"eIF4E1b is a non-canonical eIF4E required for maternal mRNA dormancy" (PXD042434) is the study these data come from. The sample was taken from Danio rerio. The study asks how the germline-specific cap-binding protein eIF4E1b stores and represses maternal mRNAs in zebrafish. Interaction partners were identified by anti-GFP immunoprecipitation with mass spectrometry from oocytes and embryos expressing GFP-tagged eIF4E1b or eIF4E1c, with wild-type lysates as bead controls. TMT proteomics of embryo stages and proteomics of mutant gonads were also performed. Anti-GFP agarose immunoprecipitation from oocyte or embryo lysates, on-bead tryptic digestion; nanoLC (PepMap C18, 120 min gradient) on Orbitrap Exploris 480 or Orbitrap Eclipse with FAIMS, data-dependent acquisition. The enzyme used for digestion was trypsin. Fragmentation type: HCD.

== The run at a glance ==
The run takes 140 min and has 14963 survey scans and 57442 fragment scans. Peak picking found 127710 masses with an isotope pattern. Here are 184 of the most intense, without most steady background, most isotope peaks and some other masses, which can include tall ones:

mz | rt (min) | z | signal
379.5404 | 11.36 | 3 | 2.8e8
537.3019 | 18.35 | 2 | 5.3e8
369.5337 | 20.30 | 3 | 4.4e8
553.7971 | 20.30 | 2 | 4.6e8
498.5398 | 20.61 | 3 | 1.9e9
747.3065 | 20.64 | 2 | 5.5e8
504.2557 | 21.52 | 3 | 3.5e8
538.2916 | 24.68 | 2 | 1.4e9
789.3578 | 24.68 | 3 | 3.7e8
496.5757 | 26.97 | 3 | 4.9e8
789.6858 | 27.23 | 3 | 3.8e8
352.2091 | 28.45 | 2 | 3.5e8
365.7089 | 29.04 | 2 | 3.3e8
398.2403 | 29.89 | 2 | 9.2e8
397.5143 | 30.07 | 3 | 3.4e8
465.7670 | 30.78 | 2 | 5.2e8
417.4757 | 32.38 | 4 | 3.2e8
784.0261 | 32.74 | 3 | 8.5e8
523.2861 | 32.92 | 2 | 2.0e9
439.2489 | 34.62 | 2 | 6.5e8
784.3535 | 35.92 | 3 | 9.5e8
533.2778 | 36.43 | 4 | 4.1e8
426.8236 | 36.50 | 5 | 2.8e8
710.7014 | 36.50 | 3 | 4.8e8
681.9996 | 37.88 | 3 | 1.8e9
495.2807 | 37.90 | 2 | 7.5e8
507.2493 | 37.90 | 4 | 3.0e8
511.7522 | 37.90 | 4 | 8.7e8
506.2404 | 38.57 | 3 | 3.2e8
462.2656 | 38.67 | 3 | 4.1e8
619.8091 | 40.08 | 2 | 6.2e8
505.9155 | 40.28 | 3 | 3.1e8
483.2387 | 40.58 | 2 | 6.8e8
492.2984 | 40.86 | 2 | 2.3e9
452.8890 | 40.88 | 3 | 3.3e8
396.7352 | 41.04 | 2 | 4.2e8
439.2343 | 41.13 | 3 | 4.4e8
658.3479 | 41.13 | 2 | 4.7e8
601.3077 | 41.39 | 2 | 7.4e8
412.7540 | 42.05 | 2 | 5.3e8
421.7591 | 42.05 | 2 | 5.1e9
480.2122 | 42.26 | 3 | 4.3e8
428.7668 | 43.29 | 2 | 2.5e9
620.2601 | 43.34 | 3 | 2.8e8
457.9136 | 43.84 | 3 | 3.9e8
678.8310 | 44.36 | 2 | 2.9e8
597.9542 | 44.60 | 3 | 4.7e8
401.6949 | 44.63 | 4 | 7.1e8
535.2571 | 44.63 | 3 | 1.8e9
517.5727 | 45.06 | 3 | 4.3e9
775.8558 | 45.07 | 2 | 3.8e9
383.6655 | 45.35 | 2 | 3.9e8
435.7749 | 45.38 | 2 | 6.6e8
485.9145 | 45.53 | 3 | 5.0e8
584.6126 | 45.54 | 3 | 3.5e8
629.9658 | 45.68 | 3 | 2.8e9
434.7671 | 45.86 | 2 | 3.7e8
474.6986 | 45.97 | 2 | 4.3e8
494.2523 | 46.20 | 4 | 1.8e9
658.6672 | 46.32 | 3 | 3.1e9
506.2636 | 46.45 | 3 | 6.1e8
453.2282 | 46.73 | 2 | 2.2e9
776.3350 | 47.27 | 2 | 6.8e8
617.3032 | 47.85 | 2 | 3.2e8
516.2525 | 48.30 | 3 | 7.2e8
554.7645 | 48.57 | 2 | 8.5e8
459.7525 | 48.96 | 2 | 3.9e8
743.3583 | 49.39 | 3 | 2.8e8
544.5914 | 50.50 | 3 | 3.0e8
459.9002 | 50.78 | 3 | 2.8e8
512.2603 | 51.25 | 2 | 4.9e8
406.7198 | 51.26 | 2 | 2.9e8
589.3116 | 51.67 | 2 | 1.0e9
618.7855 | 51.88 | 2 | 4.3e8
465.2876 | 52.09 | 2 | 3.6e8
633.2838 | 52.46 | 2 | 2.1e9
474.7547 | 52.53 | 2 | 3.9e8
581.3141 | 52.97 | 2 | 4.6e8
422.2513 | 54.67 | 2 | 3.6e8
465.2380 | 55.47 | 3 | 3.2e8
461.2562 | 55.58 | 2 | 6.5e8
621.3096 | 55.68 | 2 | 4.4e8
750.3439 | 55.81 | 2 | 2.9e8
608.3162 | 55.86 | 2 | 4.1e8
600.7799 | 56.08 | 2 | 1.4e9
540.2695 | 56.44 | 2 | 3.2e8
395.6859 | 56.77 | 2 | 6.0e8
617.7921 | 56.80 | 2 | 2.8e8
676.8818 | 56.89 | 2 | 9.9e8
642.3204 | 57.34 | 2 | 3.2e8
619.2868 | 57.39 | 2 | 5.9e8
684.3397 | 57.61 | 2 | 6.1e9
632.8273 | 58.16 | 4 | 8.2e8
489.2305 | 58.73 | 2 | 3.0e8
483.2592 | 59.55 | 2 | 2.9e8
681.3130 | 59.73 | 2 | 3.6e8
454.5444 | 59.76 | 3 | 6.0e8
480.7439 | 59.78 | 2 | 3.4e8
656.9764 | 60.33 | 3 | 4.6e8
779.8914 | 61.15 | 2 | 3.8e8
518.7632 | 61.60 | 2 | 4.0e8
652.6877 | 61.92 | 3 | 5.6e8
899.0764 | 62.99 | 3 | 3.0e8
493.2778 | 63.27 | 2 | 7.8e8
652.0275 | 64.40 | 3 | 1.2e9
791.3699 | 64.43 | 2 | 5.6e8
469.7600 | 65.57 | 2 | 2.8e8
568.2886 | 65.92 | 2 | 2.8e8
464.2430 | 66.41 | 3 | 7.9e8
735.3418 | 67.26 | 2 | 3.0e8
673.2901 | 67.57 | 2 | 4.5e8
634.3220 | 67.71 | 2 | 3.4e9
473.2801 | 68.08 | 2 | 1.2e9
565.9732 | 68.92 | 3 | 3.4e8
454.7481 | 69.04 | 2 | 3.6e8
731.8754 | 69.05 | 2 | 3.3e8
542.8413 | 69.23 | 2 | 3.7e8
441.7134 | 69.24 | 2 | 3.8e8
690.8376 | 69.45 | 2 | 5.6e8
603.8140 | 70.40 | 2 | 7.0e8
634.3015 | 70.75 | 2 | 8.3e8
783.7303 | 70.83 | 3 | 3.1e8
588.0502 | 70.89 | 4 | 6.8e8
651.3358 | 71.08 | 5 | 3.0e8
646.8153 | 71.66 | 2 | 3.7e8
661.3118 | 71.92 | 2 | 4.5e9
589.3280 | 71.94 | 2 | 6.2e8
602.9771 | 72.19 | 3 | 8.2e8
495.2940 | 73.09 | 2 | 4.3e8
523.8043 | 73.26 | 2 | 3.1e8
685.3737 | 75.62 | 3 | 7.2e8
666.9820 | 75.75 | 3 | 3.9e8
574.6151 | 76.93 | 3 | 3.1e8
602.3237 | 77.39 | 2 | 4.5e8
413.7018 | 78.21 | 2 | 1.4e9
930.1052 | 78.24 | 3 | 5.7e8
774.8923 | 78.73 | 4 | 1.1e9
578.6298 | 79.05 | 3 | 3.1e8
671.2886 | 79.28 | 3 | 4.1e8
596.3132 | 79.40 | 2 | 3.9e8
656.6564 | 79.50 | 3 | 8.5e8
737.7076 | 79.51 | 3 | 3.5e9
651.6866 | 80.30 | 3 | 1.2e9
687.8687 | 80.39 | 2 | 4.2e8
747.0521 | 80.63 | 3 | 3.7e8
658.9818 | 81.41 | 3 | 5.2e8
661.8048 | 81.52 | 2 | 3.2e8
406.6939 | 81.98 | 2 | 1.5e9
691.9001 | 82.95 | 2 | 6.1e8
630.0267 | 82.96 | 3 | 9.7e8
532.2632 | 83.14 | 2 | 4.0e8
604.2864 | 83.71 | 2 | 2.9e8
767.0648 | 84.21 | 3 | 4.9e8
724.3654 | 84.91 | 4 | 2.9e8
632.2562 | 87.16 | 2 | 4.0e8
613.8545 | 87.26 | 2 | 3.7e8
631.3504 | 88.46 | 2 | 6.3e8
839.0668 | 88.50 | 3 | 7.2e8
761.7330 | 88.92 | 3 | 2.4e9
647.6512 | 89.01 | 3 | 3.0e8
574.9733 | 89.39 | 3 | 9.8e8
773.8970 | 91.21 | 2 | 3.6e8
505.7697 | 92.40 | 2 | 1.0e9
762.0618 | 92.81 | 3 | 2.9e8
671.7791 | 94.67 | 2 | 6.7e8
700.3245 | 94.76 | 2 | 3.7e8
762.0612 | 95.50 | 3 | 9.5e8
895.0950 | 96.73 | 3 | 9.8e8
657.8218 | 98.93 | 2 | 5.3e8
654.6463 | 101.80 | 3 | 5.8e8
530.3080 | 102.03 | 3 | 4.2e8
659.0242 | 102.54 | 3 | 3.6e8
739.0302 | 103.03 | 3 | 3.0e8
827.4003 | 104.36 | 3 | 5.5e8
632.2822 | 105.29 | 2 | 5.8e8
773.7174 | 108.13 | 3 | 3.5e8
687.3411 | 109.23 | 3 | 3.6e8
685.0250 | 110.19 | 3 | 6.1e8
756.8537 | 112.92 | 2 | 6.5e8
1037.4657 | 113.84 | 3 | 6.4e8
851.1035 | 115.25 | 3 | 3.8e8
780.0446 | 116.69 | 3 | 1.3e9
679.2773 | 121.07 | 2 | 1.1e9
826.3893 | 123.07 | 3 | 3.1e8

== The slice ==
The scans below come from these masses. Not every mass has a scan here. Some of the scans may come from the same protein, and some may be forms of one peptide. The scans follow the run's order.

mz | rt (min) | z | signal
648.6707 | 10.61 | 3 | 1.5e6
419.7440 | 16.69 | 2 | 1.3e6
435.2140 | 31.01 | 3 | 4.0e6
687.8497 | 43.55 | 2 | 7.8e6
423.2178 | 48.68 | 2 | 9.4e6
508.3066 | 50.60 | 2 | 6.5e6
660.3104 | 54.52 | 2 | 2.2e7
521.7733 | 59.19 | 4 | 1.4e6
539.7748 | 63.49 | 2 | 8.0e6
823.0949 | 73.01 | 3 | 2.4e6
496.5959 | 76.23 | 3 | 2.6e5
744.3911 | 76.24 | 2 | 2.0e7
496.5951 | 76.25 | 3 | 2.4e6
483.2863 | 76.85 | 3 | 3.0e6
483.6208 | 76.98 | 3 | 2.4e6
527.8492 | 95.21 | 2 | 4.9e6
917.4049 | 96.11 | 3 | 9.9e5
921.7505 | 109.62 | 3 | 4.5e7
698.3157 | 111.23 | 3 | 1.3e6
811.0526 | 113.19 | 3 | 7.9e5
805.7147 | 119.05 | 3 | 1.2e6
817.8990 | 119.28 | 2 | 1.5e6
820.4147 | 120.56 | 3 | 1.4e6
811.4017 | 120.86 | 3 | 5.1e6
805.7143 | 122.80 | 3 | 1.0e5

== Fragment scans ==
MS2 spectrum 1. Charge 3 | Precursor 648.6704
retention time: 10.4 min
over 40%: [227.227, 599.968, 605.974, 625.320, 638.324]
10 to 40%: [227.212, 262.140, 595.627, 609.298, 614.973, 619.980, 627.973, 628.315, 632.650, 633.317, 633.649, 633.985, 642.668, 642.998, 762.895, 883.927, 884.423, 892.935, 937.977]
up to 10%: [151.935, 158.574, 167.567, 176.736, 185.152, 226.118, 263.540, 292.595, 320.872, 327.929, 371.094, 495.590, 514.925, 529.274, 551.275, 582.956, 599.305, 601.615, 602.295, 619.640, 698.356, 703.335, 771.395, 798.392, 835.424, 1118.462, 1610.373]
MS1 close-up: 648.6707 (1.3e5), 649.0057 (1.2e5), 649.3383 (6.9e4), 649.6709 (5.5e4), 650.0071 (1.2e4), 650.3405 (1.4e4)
Identified fragments: -
Rank 1: no peptide assigned

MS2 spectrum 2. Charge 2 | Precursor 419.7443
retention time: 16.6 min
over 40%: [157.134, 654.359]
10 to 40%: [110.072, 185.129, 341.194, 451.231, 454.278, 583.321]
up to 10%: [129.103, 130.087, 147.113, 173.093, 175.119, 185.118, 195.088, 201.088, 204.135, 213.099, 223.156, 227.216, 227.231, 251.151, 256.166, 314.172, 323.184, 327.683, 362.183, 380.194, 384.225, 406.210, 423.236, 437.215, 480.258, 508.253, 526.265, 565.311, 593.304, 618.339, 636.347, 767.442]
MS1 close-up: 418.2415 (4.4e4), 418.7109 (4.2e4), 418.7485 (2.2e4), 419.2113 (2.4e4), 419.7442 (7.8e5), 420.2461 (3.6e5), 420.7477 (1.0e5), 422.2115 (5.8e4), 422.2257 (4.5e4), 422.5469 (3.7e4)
Identified fragments: 147.113 is y1, 204.135 is y2, 341.194 is y3, 454.278 is y4, 583.321 is y5, 654.359 is y6, 327.683 is y6++, 767.442 is y7, 384.225 is y7++, 185.129 is b2, 256.166 is b3, 129.103 is y1-H2O, 130.087 is y1-NH3, 323.184 is y3-H2O, 565.311 is y5-H2O, 636.347 is y6-H2O, 157.134 is a2, 173.093 is int. AE-CO, 195.088 is int. HG, 201.088 is int. AE, 223.156 is int. LH-CO, 251.151 is int. LH, 314.172 is int. LAE, 362.183 is int. ELH-H2O, 380.194 is int. ELH, 437.215 is int. ELHG, 451.231 is int. AELH, 110.072 is immonium H
Rank 1: ALAELHGK 0.99

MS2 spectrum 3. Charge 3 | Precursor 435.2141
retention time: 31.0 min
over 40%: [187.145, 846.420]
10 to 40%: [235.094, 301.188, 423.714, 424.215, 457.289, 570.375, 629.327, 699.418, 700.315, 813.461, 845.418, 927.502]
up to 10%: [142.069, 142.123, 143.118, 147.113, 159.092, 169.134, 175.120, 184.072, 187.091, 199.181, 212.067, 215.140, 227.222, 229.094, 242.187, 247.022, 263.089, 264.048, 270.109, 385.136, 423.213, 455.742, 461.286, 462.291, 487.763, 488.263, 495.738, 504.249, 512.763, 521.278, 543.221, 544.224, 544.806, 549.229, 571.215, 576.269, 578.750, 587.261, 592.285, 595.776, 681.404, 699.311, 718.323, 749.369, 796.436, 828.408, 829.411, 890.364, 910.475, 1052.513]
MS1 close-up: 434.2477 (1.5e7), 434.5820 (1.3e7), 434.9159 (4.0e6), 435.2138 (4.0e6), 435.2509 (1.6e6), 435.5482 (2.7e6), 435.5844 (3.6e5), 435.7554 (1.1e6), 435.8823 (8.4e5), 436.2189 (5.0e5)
Identified fragments: 147.113 is y1, 301.188 is y3, 457.289 is y4, 570.375 is y5, 699.418 is y6, 813.461 is y7, 927.502 is y8, 521.278 is y9++, 595.776 is y10++, 263.089 is b2, 681.404 is y6-H2O, 796.436 is y7-NH3, 910.475 is y8-NH3, 455.742 is y8-NH3++, 512.763 is y9-NH3++, 587.261 is y10-NH3++, 235.094 is a2
Rank 1: LC[+45.9877]NNNEIRPGK 0.90

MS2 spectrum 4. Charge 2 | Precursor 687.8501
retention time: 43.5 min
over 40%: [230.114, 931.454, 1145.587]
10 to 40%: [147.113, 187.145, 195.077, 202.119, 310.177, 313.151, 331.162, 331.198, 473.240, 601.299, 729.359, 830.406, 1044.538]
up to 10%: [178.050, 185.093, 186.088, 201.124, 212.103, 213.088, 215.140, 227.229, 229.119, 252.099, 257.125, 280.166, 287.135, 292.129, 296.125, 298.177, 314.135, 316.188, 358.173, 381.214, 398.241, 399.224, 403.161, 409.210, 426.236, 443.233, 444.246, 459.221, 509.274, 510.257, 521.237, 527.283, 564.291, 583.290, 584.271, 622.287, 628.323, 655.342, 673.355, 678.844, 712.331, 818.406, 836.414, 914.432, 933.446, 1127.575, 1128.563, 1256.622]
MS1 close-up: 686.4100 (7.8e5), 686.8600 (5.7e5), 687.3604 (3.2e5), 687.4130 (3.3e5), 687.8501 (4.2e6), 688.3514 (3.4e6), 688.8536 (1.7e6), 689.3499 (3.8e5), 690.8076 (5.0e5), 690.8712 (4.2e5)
Identified fragments: 147.113 is y1, 310.177 is y2, 473.240 is y3, 601.299 is y4, 729.359 is y5, 830.406 is y6, 931.454 is y7, 1044.538 is y8, 1145.587 is y9, 230.114 is b2, 331.162 is b3, 444.246 is b4, 583.290 is y4-H2O, 584.271 is y4-NH3, 712.331 is y5-NH3, 914.432 is y7-NH3, 1127.575 is y9-H2O, 1128.563 is y9-NH3, 564.291 is y9-H2O++, 1256.622 is y10-NH3, 212.103 is b2-H2O, 213.088 is b2-NH3, 313.151 is b3-H2O, 314.135 is b3-NH3, 426.236 is b4-H2O, 527.283 is b5-H2O, 202.119 is a2, 678.844 is precursor-H2O++, 187.145 is int. TL-CO, 215.140 is int. TL, 257.125 is int. QQ, 292.129 is int. QY, 298.177 is int. TLT-H2O, 316.188 is int. TLT, 358.173 is int. TQQ, 459.221 is int. TTQQ, 521.237 is int. TQQY
Rank 1: TQTLTTQQYYK 0.99

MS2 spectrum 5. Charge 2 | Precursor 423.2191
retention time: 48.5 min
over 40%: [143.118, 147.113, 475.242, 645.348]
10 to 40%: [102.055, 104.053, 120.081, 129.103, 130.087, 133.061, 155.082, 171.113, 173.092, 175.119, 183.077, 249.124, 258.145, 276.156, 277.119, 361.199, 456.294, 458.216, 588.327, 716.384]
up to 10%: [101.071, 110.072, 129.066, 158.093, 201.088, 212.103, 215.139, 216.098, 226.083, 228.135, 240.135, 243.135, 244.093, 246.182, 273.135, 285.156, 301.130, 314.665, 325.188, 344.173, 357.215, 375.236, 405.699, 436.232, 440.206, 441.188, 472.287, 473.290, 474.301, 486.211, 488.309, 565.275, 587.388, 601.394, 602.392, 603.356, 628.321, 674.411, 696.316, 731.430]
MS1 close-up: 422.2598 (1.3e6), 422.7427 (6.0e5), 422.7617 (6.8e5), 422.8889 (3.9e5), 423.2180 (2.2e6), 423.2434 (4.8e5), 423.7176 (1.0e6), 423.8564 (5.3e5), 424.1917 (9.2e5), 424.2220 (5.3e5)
Identified fragments: 175.119 is y1, 361.199 is y2, 475.242 is y3, 588.327 is y4, 645.348 is y5, 716.384 is y6, 201.088 is b2, 158.093 is y1-NH3, 344.173 is y2-NH3, 458.216 is y3-NH3, 628.321 is y5-NH3, 314.665 is y5-NH3++, 183.077 is b2-H2O, 102.055 is a1, 173.092 is a2, 101.071 is int. AG-CO, 129.066 is int. AG, 143.118 is int. GL-CO, 171.113 is int. GL, 228.135 is int. LN, 273.135 is int. NW-CO, 285.156 is int. GLN, 301.130 is int. NW
Rank 1: EAGLNWR 0.99

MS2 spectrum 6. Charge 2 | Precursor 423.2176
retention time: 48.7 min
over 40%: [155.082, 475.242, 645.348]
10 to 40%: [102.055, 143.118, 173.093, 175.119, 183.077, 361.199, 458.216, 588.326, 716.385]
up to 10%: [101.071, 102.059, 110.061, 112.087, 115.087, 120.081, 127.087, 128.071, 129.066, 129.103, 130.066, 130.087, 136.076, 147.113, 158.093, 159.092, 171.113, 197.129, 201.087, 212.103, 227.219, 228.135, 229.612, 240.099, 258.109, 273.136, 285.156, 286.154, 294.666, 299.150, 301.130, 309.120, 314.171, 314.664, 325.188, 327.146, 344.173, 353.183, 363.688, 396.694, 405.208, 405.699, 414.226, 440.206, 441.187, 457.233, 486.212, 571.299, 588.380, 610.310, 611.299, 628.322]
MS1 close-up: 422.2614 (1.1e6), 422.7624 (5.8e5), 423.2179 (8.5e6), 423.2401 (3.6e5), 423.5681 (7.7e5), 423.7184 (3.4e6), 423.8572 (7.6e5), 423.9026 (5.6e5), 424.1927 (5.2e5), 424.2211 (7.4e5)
The same precursor as scan 5 and at about the same time. Recurring here: that scan's b2, y1, y2, y3, y4, y5 and y6.
Identified fragments: 175.119 is y1, 361.199 is y2, 475.242 is y3, 588.326 is y4, 294.666 is y4++, 645.348 is y5, 716.385 is y6, 201.087 is b2, 258.109 is b3, 158.093 is y1-NH3, 344.173 is y2-NH3, 457.233 is y3-H2O, 458.216 is y3-NH3, 571.299 is y4-NH3, 286.154 is y4-NH3++, 628.322 is y5-NH3, 314.664 is y5-NH3++, 183.077 is b2-H2O, 240.099 is b3-H2O, 353.183 is b4-H2O, 102.055 is a1, 173.093 is a2, 101.071 is int. AG-CO, 129.066 is int. AG, 143.118 is int. GL-CO, 171.113 is int. GL, 228.135 is int. LN, 273.136 is int. NW-CO, 285.156 is int. GLN, 301.130 is int. NW, 112.087 is immonium R-NH3, 159.092 is immonium W
Rank 1: EAGLNWR 0.99

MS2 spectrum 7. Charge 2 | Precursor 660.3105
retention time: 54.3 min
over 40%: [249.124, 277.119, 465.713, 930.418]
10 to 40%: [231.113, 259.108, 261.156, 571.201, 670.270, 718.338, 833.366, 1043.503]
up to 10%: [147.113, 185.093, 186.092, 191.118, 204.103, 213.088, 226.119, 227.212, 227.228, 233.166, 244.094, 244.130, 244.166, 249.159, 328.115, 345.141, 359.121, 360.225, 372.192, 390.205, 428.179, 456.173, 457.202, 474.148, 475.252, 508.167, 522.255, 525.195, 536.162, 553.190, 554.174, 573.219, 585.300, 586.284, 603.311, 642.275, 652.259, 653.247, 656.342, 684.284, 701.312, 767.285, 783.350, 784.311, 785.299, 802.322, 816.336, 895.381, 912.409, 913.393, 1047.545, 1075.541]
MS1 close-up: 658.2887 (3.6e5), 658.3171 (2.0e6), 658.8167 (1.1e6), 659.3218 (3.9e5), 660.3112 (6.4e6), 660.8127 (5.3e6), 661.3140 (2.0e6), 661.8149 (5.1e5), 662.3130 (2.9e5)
Identified fragments: 147.113 is y1, 261.156 is y2, 360.225 is y3, 475.252 is y4, 603.311 is y5, 718.338 is y6, 833.366 is y7, 930.418 is y8, 465.713 is y8++, 1043.503 is y9, 522.255 is y9++, 277.119 is b2, 390.205 is b3, 244.130 is y2-NH3, 585.300 is y5-H2O, 586.284 is y5-NH3, 701.312 is y6-NH3, 816.336 is y7-NH3, 912.409 is y8-H2O, 913.393 is y8-NH3, 457.202 is y8-NH3++, 259.108 is b2-H2O, 372.192 is b3-H2O, 249.124 is a2, 185.093 is int. PD-CO, 213.088 is int. PD, 244.094 is int. DQ, 328.115 is int. PDD, 359.121 is int. DDQ, 456.173 is int. PDDQ, 474.148 is int. DDQD, 571.201 is int. PDDQD, 670.270 is int. PDDQDV
Rank 1: EFLPDDQDVNK 0.99

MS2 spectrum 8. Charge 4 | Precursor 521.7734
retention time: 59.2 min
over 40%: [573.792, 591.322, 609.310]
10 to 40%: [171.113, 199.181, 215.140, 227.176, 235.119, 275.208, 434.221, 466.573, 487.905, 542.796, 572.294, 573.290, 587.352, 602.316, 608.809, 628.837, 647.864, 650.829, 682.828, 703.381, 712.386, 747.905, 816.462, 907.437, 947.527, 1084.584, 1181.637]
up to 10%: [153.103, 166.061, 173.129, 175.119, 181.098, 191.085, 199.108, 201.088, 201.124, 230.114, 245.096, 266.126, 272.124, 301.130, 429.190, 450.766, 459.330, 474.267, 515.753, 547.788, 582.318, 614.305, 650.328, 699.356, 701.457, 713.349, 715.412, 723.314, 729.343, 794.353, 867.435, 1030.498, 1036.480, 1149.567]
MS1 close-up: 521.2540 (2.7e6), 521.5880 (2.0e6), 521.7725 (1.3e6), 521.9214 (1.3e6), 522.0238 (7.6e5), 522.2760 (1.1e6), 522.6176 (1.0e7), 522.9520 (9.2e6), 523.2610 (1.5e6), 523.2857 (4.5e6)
Identified fragments: 275.208 is y2, 602.316 is y5, 867.435 is y7, 434.221 is y7++, 1030.498 is y8, 515.753 is y8++, 572.294 is y9++, 628.837 is y10++, 201.124 is b2, 729.343 is b7, 713.349 is y6-NH3, 173.129 is a2
Rank 1: VTEGLNDVILYHQPDDKK 0.90
Another precursor seems to contribute: AAELPHMDIEALKK, charge 3, m/z 522.62; its peaks: 272.124 is b3, 459.330 is y4, 701.457 is y6, 947.527 is y8, 1084.584 is y9, 1181.637 is y10

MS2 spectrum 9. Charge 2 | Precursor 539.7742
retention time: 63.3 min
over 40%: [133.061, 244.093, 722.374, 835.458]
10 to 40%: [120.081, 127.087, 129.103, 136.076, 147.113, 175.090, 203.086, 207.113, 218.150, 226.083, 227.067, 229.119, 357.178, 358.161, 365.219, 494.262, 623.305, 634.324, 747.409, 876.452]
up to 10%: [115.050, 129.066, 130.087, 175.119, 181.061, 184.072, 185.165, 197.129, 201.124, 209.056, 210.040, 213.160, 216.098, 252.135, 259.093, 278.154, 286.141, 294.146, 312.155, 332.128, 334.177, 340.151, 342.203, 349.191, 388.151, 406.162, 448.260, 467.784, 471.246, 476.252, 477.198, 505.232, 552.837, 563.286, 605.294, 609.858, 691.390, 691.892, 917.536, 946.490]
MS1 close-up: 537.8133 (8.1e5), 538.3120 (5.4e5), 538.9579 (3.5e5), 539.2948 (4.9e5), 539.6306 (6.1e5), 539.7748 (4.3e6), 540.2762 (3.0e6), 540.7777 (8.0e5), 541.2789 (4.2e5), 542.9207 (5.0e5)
Identified fragments: 147.113 is y1, 218.150 is y2, 365.219 is y3, 494.262 is y4, 623.305 is y5, 312.155 is y5++, 722.374 is y6, 835.458 is y7, 244.093 is b2, 357.178 is b3, 129.103 is y1-H2O, 130.087 is y1-NH3, 201.124 is y2-NH3, 476.252 is y4-H2O, 605.294 is y5-H2O, 946.490 is y8-NH3, 226.083 is b2-H2O, 227.067 is b2-NH3, 340.151 is b3-NH3, 216.098 is a2, 185.165 is int. IV-CO, 213.160 is int. IV, 229.119 is int. VE, 259.093 is int. EE, 342.203 is int. IVE, 358.161 is int. VEE, 388.151 is int. EEF-H2O, 406.162 is int. EEF, 471.246 is int. IVEE, 477.198 is int. EEFA, 505.232 is int. VEEF, 120.081 is immonium F
Rank 1: DQIVEEFAK 0.99

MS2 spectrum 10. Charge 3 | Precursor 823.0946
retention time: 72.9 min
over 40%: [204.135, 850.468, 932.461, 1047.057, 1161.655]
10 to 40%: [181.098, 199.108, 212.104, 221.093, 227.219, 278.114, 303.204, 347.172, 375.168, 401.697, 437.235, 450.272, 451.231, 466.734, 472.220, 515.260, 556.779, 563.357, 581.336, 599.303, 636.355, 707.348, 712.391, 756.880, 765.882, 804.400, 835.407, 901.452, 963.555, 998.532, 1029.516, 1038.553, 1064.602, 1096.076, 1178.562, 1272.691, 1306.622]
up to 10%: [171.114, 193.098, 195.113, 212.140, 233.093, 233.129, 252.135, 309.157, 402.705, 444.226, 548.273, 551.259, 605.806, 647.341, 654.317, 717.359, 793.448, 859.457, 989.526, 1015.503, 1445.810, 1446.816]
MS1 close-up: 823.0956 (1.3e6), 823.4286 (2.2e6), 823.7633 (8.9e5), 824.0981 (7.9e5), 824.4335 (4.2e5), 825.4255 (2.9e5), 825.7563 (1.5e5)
Identified fragments: 204.135 is y2, 303.204 is y3, 450.272 is y4, 563.357 is y5, 793.448 is y7, 850.468 is y8, 963.555 is y9, 1064.602 is y10, 1161.655 is y11, 581.336 is y11++, 1445.810 is y14, 998.532 is y20++, 1047.057 is y21++, 221.093 is b2, 278.114 is b3, 375.168 is b4, 472.220 is b5, 1178.562 is b13, 1306.622 is b14, 1272.691 is y12-NH3, 636.355 is y12-H2O++, 989.526 is y20-H2O++, 1038.553 is y21-NH3++, 551.259 is b6-H2O, 193.098 is a2, 347.172 is a4, 444.226 is a5, 171.114 is int. IG, 181.098 is int. PT-H2O, 195.113 is int. PP, 199.108 is int. PT, 212.104 is int. GGP, 252.135 is int. GPP, 309.157 is int. GGPP, 599.303 is int. PTIGTE, 1446.816 is y14 M+1
Rank 1: YGGPPPGSTHAGVQPTIGTEIFVGK 0.99

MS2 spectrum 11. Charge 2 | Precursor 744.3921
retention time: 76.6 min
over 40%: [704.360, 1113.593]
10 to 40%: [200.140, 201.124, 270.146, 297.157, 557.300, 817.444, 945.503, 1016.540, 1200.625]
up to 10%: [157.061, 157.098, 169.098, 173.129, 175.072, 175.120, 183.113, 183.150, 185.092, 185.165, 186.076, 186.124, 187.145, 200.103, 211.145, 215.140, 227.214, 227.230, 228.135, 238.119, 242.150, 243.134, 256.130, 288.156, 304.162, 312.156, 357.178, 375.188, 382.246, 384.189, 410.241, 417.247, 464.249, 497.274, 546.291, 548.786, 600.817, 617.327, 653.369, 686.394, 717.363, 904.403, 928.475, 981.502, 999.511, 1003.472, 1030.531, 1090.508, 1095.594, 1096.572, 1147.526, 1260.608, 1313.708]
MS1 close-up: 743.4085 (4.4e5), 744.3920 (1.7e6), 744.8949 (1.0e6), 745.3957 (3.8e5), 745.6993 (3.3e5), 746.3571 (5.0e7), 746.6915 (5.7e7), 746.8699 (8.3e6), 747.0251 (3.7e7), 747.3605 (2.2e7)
Identified fragments: 175.120 is y1, 304.162 is y2, 417.247 is y3, 546.291 is y4, 617.327 is y5, 704.360 is y6, 817.444 is y7, 945.503 is y8, 1016.540 is y9, 1113.593 is y10, 557.300 is y10++, 1200.625 is y11, 600.817 is y11++, 1313.708 is y12, 175.072 is b2, 288.156 is b3, 375.188 is b4, 928.475 is y8-NH3, 464.249 is y8-H2O++, 999.511 is y9-NH3, 1096.572 is y10-NH3, 548.786 is y10-NH3++, 157.061 is b2-H2O, 270.146 is b3-H2O, 357.178 is b4-H2O, 157.098 is int. SP-CO, 169.098 is int. PA, 173.129 is int. SL-CO, 183.113 is int. SL-H2O, 185.092 is int. SP, 200.103 is int. AQ, 201.124 is int. SL, 215.140 is int. EL-CO, 238.119 is int. SPA-H2O, 242.150 is int. QI, 243.134 is int. EL, 256.130 is int. SPA, 297.157 is int. PAQ, 384.189 is int. SPAQ, 410.241 is int. PAQI, 497.274 is int. PAQIS
Rank 1: SSLSPAQISAELER 0.99

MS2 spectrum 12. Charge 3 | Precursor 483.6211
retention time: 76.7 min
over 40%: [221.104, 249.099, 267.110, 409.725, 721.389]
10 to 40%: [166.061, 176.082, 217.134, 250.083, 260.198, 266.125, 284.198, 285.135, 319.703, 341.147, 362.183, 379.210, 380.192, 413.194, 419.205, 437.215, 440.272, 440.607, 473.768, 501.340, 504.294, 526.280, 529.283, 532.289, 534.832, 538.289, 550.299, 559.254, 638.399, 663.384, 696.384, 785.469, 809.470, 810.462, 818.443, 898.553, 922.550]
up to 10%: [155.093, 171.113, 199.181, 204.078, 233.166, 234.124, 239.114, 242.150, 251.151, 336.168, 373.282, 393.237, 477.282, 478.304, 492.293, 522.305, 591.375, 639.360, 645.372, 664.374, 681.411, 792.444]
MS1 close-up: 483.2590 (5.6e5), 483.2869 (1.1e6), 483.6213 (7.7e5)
Identified fragments: 260.198 is y2, 373.282 is y3, 501.340 is y4, 638.399 is y5, 319.703 is y5++, 785.469 is y6, 393.237 is y6++, 898.553 is y7, 534.832 is y9++, 591.375 is y10++, 440.272 is y11+++, 267.110 is b2, 380.192 is b3, 437.215 is b4, 550.299 is b5, 663.384 is b6, 538.289 is b9++, 249.099 is b2-H2O, 362.183 is b3-H2O, 419.205 is b4-H2O, 532.289 is b5-H2O, 645.372 is b6-H2O, 792.444 is b7-H2O, 529.283 is b9-H2O++, 239.114 is a2, 522.305 is a5, 477.282 is precursor-H2O+++, 171.113 is int. LG, 242.150 is int. QL, 251.151 is int. HL, 266.125 is int. HQ, 284.198 is int. LGL, 285.135 is int. FH, 379.210 is int. HQL, 413.194 is int. FHQ, 492.293 is int. HQLL, 526.280 is int. LFHQ, 440.607 is y11+++ M+1
Rank 1: EHLGLLFHQLLK as its M+1 isotope 0.99

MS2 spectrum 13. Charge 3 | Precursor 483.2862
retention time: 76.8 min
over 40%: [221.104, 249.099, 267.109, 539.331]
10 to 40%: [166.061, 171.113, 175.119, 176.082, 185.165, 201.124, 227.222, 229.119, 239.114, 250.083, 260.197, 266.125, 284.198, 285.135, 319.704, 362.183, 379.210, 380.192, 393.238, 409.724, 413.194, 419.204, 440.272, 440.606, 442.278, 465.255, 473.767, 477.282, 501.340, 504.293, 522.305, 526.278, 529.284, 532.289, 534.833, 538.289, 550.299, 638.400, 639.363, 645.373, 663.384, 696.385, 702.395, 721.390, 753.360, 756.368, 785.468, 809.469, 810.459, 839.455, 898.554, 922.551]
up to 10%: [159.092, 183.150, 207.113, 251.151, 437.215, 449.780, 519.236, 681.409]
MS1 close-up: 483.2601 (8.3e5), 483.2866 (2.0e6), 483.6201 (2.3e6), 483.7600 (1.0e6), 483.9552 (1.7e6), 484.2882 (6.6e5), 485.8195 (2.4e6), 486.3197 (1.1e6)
Identified fragments: 260.197 is y2, 501.340 is y4, 638.400 is y5, 319.704 is y5++, 785.468 is y6, 393.238 is y6++, 898.554 is y7, 449.780 is y7++, 534.833 is y9++, 440.272 is y11+++, 267.109 is b2, 380.192 is b3, 437.215 is b4, 550.299 is b5, 663.384 is b6, 810.459 is b7, 538.289 is b9++, 249.099 is b2-H2O, 362.183 is b3-H2O, 419.204 is b4-H2O, 532.289 is b5-H2O, 645.373 is b6-H2O, 465.255 is b8-H2O++, 529.284 is b9-H2O++, 239.114 is a2, 522.305 is a5, 477.282 is precursor-H2O+++, 171.113 is int. LG, 251.151 is int. HL, 266.125 is int. HQ, 284.198 is int. LGL, 285.135 is int. FH, 379.210 is int. HQL, 413.194 is int. FHQ, 526.278 is int. LFHQ, 440.606 is y11+++ M+1
Rank 1: EHLGLLFHQLLK 0.99

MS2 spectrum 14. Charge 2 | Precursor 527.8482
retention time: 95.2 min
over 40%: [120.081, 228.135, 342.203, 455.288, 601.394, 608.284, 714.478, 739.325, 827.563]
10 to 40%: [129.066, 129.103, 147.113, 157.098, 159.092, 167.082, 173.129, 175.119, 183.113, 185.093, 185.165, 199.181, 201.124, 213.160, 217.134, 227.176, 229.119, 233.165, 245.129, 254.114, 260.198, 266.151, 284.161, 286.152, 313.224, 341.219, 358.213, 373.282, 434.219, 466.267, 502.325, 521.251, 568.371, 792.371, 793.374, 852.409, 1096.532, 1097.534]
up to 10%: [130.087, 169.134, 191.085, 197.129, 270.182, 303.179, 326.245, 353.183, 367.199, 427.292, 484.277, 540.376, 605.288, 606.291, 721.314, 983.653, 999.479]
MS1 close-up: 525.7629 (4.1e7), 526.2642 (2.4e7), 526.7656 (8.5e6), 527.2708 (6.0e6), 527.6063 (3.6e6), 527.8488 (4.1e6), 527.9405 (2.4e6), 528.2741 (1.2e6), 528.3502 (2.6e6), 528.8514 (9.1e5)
Identified fragments: 147.113 is y1, 260.198 is y2, 373.282 is y3, 502.325 is y4, 601.394 is y5, 714.478 is y6, 827.563 is y7, 983.653 is y9, 129.066 is b2, 228.135 is b3, 341.219 is b4, 129.103 is y1-H2O, 130.087 is y1-NH3, 313.224 is a4, 270.182 is int. GVL, 326.245 is int. VLL, 342.203 is int. LVE, 455.288 is int. LLVE
Rank 1: AGVLLVEILK 0.99
Another precursor seems to contribute: ISPSVPFLMSSMQR, charge 3, m/z 527.27; its peaks: 175.119 is y1, 201.124 is b2, 303.179 is y2, 434.219 is y3, 484.277 is b5, 521.251 is y4, 608.284 is y5, 739.325 is y6, 852.409 is y7, 999.479 is y8, 1096.532 is y9

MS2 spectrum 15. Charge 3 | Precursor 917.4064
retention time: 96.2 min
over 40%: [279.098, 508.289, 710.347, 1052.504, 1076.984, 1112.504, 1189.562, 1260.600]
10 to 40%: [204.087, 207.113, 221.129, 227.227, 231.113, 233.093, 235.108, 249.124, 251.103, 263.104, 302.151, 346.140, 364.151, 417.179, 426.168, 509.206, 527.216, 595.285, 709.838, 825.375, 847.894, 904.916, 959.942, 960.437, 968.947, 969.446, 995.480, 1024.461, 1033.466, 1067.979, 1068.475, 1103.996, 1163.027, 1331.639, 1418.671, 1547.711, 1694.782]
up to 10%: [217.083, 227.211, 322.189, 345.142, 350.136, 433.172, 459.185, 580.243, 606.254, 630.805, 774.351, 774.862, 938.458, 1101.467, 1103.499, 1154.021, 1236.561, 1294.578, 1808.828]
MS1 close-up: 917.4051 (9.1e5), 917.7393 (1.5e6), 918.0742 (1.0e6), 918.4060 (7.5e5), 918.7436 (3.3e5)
Identified fragments: 322.189 is y2, 508.289 is y4, 710.347 is y6, 825.375 is y7, 938.458 is y8, 995.480 is y9, 1052.504 is y10, 1189.562 is y11, 595.285 is y11++, 1260.600 is y12, 630.805 is y12++, 1331.639 is y13, 1418.671 is y14, 709.838 is y14++, 1547.711 is y15, 1694.782 is y16, 847.894 is y16++, 1808.828 is y17, 904.916 is y17++, 968.947 is y18++, 1033.466 is y19++, 1076.984 is y20++, 1112.504 is y21++, 1163.027 is y22++, 1236.561 is y23++, 279.098 is b2, 426.168 is b3, 527.216 is b4, 959.942 is y18-H2O++, 960.437 is y18-NH3++, 1024.461 is y19-H2O++, 1067.979 is y20-H2O++, 1068.475 is y20-NH3++, 1103.499 is y21-H2O++, 1103.996 is y21-NH3++, 1154.021 is y22-H2O++, 509.206 is b4-H2O, 580.243 is b5-H2O, 251.103 is a2, 217.083 is int. SE, 221.129 is int. FT-CO, 231.113 is int. FT-H2O, 235.108 is int. DF-CO, 249.124 is int. FT, 263.104 is int. DF, 345.142 is int. SEQ, 346.140 is int. DFT-H2O, 364.151 is int. DFT, 459.185 is int. SEQN, 969.446 is y18++ M+1
Rank 1: YDFTASEQNFESAAHGGLDSDSVFR 0.99

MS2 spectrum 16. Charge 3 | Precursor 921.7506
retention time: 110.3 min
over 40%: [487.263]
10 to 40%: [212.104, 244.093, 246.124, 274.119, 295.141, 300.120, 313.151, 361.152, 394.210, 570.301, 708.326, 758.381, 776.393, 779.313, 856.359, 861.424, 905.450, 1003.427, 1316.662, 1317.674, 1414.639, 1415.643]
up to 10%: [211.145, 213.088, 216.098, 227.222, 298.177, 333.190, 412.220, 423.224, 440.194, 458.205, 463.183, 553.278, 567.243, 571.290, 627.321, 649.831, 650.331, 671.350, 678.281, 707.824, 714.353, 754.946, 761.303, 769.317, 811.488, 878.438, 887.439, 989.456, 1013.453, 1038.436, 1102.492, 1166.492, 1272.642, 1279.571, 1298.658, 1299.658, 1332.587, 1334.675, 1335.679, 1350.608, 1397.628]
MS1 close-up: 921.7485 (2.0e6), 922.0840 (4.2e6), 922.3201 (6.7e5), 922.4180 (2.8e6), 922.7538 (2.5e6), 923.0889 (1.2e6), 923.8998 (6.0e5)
Identified fragments: -
Rank 1: unassigned

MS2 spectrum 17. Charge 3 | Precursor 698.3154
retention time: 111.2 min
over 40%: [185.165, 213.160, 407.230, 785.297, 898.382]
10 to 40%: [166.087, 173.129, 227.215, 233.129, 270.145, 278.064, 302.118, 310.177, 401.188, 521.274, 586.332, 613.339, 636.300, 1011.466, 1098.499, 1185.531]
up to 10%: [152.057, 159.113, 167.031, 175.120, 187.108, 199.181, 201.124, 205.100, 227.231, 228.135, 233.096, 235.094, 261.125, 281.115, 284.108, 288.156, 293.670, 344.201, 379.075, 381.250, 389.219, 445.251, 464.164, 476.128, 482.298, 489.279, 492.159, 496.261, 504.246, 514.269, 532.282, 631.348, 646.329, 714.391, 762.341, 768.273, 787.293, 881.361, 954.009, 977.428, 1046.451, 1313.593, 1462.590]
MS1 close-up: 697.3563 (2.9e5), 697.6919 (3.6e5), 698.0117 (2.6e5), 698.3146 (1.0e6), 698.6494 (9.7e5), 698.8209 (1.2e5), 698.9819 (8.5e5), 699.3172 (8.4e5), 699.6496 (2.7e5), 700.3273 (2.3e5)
Identified fragments: 310.177 is y2, 407.230 is y3, 521.274 is y4, 636.300 is y5, 785.297 is y6, 898.382 is y7, 1011.466 is y8, 1098.499 is y9, 1185.531 is y10, 1313.593 is y11, 1462.590 is y12, 213.160 is b2, 344.201 is b3, 445.251 is b4, 532.282 is b5, 631.348 is b6, 389.219 is y3-H2O, 504.246 is y4-NH3, 768.273 is y6-NH3, 881.361 is y7-NH3, 514.269 is b5-H2O, 613.339 is b6-H2O, 762.341 is b7-H2O, 977.428 is b9-H2O, 185.165 is a2, 159.113 is int. SV-CO, 173.129 is int. SI-CO, 187.108 is int. SV, 201.124 is int. SI, 205.100 is int. MT-CO, 233.096 is int. MT, 233.129 is int. PY-CO, 261.125 is int. PY, 270.145 is int. TSV-H2O, 278.064 is int. C[+45.9877]Q, 288.156 is int. TSV, 379.075 is int. C[+45.9877]DN, 464.164 is int. SVC[+45.9877]Q, 476.128 is int. C[+45.9877]DNP, 492.159 is int. IC[+45.9877]DN
Rank 1: VLMTSVC[+45.9877]QSSIIC[+45.9877]DNPYK 0.90

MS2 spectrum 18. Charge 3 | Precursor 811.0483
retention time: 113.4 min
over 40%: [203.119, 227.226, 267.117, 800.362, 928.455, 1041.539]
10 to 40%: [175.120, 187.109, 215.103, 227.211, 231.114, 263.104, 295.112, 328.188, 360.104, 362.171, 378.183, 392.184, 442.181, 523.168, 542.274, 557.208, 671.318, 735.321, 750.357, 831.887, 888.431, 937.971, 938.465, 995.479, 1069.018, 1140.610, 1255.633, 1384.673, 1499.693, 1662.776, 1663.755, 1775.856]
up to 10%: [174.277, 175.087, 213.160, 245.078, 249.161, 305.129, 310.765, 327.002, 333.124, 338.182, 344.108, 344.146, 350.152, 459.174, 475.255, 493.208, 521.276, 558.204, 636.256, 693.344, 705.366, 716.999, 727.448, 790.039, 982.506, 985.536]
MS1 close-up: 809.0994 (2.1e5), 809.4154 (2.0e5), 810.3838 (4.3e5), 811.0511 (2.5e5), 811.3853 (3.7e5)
Identified fragments: 175.120 is y1, 338.182 is y2, 542.274 is y4, 671.318 is y5, 800.362 is y6, 928.455 is y7, 1041.539 is y8, 521.276 is y8++, 1140.610 is y9, 1255.633 is y10, 1384.673 is y11, 1499.693 is y12, 750.357 is y12++, 1662.776 is y13, 831.887 is y13++, 1775.856 is y14, 888.431 is y14++, 937.971 is y15++, 995.479 is y16++, 1069.018 is y17++, 295.112 is b2, 442.181 is b3, 557.208 is b4, 231.114 is b2-CH4SO, 378.183 is b3-CH4SO, 493.208 is b4-CH4SO, 705.366 is b6-CH4SO, 267.117 is a2, 187.109 is int. DV-CO, 213.160 is int. VL, 215.103 is int. DV, 245.078 is int. DE, 263.104 is int. FD, 328.188 is int. DVL, 344.146 is int. EDV, 360.104 is int. DED, 362.171 is int. FDV, 392.184 is int. LYD, 459.174 is int. DEDV, 475.255 is int. FDVL, 523.168 is int. YDED, 938.465 is y15++ M+1
Rank 1: M[+15.9949]FFDVLYDEDVIKEEGFYR 0.99

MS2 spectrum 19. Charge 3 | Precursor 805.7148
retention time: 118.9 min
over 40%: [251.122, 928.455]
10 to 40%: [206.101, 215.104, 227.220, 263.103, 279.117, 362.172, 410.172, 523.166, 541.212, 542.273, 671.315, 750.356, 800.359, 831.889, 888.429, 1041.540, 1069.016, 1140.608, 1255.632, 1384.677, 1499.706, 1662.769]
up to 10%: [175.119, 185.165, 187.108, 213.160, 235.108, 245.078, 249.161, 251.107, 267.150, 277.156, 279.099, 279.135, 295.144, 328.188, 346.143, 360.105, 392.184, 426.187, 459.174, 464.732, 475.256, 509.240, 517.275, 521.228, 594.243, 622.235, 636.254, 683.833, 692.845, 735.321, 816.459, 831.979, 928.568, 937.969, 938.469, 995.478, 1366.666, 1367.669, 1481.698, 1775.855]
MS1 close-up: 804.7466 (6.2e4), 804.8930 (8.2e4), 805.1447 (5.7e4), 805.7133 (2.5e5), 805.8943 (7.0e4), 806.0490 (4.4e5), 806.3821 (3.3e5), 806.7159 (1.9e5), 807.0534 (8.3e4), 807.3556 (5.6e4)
Compared with scan 18, the neutral mass is about 16.00 Da lighter. Recurring here: that scan's y12++, y13, y13++, y14, y14++, y15++, y16++ and y17++. Shifted by that mass: scan 18's b2 to 279.117, b3 to 426.187, b4 to 541.212.
Identified fragments: 175.119 is y1, 542.273 is y4, 671.315 is y5, 800.359 is y6, 928.455 is y7, 464.732 is y7++, 1041.540 is y8, 1140.608 is y9, 1255.632 is y10, 1384.677 is y11, 692.845 is y11++, 1499.706 is y12, 750.356 is y12++, 1662.769 is y13, 831.889 is y13++, 1775.855 is y14, 888.429 is y14++, 937.969 is y15++, 995.478 is y16++, 1069.016 is y17++, 279.117 is b2, 426.187 is b3, 541.212 is b4, 1366.666 is y11-H2O, 683.833 is y11-H2O++, 1481.698 is y12-H2O, 251.122 is a2, 185.165 is int. VL-CO, 187.108 is int. DV-CO, 213.160 is int. VL, 215.104 is int. DV, 235.108 is int. FD-CO, 245.078 is int. DE, 249.161 is int. LY-CO, 263.103 is int. FD, 267.150 is int. FF-CO, 277.156 is int. LY, 279.099 is int. YD, 295.144 is int. FF, 328.188 is int. DVL, 360.105 is int. DED, 362.172 is int. FDV, 392.184 is int. LYD, 410.172 is int. FFD, 459.174 is int. DEDV, 475.256 is int. FDVL, 509.240 is int. FFDV, 521.228 is int. LYDE, 523.166 is int. YDED, 938.469 is y15++ M+1, 1367.669 is y11-H2O M+1
Rank 1: MFFDVLYDEDVIKEEGFYR 0.99

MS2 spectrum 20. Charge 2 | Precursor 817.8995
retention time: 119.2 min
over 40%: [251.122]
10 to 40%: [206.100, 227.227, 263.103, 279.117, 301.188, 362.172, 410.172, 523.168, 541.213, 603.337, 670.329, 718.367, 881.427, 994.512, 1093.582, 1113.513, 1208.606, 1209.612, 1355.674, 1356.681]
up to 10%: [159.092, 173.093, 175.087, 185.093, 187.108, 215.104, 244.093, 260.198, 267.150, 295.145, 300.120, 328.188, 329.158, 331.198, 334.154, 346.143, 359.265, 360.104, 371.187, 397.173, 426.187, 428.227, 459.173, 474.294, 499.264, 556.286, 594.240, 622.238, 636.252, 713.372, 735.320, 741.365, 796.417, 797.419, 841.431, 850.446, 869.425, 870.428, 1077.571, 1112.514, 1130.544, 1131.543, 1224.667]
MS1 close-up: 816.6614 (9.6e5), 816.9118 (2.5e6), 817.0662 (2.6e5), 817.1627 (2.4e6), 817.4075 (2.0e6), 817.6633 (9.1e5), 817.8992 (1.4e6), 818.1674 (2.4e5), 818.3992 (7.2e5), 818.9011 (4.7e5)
Identified fragments: 260.198 is y2, 359.265 is y3, 474.294 is y4, 603.337 is y5, 718.367 is y6, 881.427 is y7, 994.512 is y8, 1093.582 is y9, 1208.606 is y10, 1355.674 is y11, 279.117 is b2, 426.187 is b3, 541.213 is b4, 251.122 is a2, 187.108 is int. DV-CO, 215.104 is int. DV, 263.103 is int. FD, 267.150 is int. FF-CO, 295.145 is int. FF, 328.188 is int. DVL, 360.104 is int. DED, 362.172 is int. FDV, 410.172 is int. FFD, 459.173 is int. DEDV, 523.168 is int. YDED, 1209.612 is y10 M+1, 1356.681 is y11 M+1
Rank 1: MFFDVLYDEDVIK as its M+1 isotope 0.99

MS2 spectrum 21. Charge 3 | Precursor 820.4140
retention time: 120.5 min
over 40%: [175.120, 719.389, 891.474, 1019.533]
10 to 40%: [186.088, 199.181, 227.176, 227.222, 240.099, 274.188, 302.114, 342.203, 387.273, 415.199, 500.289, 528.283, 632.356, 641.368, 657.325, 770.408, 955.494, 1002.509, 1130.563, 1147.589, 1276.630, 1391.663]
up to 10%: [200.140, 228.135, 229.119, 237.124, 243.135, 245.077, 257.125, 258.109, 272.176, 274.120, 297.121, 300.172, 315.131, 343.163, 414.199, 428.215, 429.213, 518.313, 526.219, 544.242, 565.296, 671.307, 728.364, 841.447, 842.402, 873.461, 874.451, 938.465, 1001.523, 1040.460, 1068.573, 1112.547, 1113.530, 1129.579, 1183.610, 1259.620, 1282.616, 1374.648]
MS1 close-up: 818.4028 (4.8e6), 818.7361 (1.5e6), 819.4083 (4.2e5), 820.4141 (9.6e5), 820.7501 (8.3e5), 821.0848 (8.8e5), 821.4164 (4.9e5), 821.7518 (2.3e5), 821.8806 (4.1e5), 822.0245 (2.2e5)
Identified fragments: 175.120 is y1, 274.188 is y2, 387.273 is y3, 518.313 is y4, 632.356 is y5, 719.389 is y6, 891.474 is y8, 1019.533 is y9, 1147.589 is y10, 1276.630 is y11, 1391.663 is y12, 227.176 is b2, 342.203 is b3, 528.283 is b4, 641.368 is b5, 770.408 is b6, 841.447 is b7, 955.494 is b8, 1068.573 is b9, 1183.610 is b10, 873.461 is y8-H2O, 874.451 is y8-NH3, 1001.523 is y9-H2O, 1002.509 is y9-NH3, 1129.579 is y10-H2O, 1130.563 is y10-NH3, 565.296 is y10-H2O++, 1374.648 is y12-NH3, 938.465 is b8-NH3, 199.181 is a2, 500.289 is a4, 186.088 is int. AN, 200.140 is int. NL-CO, 228.135 is int. NL, 229.119 is int. LD, 240.099 is int. EQ-H2O, 243.135 is int. LE, 245.077 is int. DE, 257.125 is int. QQ, 258.109 is int. EQ, 272.176 is int. WL-CO, 274.120 is int. DW-CO, 297.121 is int. EAN-H2O, 300.172 is int. WL, 302.114 is int. DW, 315.131 is int. EAN, 343.163 is int. NLD, 414.199 is int. ANLD, 415.199 is int. LDW, 428.215 is int. LEAN, 429.213 is int. WLE, 544.242 is int. DWLE
Rank 1: ILDWLEANLDEQQATSNMLVR 0.99

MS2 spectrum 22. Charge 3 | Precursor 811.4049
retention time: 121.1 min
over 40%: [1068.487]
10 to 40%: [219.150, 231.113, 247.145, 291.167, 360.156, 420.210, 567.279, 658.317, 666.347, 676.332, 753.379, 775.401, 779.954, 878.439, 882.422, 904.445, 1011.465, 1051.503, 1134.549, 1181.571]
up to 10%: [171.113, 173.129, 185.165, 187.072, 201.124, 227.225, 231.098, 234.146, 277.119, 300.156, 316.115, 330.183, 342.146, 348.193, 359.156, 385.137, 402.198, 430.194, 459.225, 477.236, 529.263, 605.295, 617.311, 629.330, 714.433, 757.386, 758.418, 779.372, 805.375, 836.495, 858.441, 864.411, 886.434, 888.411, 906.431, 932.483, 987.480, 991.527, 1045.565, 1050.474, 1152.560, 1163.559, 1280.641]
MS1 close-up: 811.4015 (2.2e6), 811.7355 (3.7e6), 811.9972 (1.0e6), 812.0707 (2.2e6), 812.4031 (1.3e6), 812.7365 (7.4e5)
Identified fragments: 234.146 is y2, 291.167 is y3, 420.210 is y4, 567.279 is y5, 666.347 is y6, 753.379 is y7, 882.422 is y8, 1011.465 is y9, 1068.487 is y10, 1181.571 is y11, 1280.641 is y12, 247.145 is b2, 348.193 is b3, 477.236 is b4, 605.295 is b5, 676.332 is b6, 775.401 is b7, 904.445 is b8, 1051.503 is b9, 1152.560 is b10, 402.198 is y4-H2O, 864.411 is y8-H2O, 1050.474 is y10-H2O, 1163.559 is y11-H2O, 330.183 is b3-H2O, 459.225 is b4-H2O, 658.317 is b6-H2O, 757.386 is b7-H2O, 886.434 is b8-H2O, 1134.549 is b10-H2O, 219.150 is a2, 171.113 is int. AV, 173.129 is int. VT-CO, 187.072 is int. GE, 201.124 is int. VT, 231.098 is int. TE, 277.119 is int. EF, 300.156 is int. AVE, 316.115 is int. GEE, 359.156 is int. TEQ, 430.194 is int. TEQA
Rank 1: FVTEQAVEFTVLGEESVFEGSK 0.99

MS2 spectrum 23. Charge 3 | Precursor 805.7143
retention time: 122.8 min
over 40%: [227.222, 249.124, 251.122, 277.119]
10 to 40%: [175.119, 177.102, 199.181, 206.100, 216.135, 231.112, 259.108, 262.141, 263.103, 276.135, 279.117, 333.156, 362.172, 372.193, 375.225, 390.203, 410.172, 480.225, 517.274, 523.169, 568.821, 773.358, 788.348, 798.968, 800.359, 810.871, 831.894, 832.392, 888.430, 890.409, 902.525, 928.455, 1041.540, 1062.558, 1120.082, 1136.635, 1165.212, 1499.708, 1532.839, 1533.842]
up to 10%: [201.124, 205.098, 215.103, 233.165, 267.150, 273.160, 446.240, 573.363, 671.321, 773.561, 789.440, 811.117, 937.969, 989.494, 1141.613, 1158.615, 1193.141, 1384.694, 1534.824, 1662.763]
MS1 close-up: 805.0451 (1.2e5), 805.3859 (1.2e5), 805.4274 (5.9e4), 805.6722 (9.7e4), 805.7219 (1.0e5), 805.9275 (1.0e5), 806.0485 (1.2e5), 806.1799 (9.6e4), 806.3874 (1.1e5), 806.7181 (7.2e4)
Same precursor as scan 19, but 4 min later. Shared peaks include scan 19's y7, y8, y11, y12, y13, y13++, y14++ and y15++.
Identified fragments: 175.119 is y1, 671.321 is y5, 800.359 is y6, 928.455 is y7, 1041.540 is y8, 1384.694 is y11, 1499.708 is y12, 1662.763 is y13, 831.894 is y13++, 888.430 is y14++, 937.969 is y15++, 279.117 is b2, 251.122 is a2, 362.172 is int. FDV, 410.172 is int. FFD, 523.169 is int. YDED, 832.392 is y13++ M+1
Rank 1: MFFDVLYDEDVIKEEGFYR 0.99

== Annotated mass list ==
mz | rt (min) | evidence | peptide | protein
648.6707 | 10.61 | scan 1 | unknown | -
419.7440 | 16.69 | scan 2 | ALAELHGK | syncripl
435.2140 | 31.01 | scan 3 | LC[+45.9877]NNNEIRPGK | syncripl
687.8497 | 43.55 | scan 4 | TQTLTTQQYYK | eif4g1b
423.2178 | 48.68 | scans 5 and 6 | EAGLNWR | eif4g1b
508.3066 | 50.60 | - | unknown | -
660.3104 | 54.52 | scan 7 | EFLPDDQDVNK | eif4g1b
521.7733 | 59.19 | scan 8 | VTEGLNDVILYHQPDDKK | syncripl
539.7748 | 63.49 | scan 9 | DQIVEEFAK | syncripl
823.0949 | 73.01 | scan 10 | YGGPPPGSTHAGVQPTIGTEIFVGK | syncripl
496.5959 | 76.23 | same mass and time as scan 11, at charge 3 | SSLSPAQISAELER | eif4g1b
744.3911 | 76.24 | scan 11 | SSLSPAQISAELER | eif4g1b
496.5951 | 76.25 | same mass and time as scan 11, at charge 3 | SSLSPAQISAELER | eif4g1b
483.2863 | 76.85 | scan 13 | EHLGLLFHQLLK | eif4g1b
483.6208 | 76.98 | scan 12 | EHLGLLFHQLLK as its M+1 isotope | eif4g1b
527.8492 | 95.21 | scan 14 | AGVLLVEILK | eif4g1b
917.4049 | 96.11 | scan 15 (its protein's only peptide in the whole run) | YDFTASEQNFESAAHGGLDSDSVFR | coq8a (rests on one peptide)
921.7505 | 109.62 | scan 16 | unknown | -
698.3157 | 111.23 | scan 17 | VLMTSVC[+45.9877]QSSIIC[+45.9877]DNPYK | eif4g1b
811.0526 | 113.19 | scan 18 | M[+15.9949]FFDVLYDEDVIKEEGFYR | eif4g1b
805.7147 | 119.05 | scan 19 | MFFDVLYDEDVIKEEGFYR | eif4g1b
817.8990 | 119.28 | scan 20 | MFFDVLYDEDVIK as its M+1 isotope | eif4g1b
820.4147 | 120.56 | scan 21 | ILDWLEANLDEQQATSNMLVR | eif4g1b
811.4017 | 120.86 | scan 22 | FVTEQAVEFTVLGEESVFEGSK | eif4g1b
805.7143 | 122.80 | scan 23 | MFFDVLYDEDVIKEEGFYR | eif4g1b

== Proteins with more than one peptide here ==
- Scans 2, 3, 8, 9 and 10: 5 peptides of Synaptotagmin binding, cytoplasmic RNA interacting protein, like isoform X1 (syncripl, A0AC58HM69). These scans cover residues 145-169, 223-233, 258-284 and 388-395 of its 567 residues.
- Scans 4, 5, 6, 7, 11, 12, 13, 14, 17, 18, 19, 20, 21, 22 and 23: 11 peptides of Eukaryotic translation initiation factor 4 gamma 1-like isoform X1 (eif4g1b, A0AC58HE06). These scans cover residues 1387-1409, 1464-1473, 1490-1543, 1554-1592 and 1638-1656 of its 1693 residues.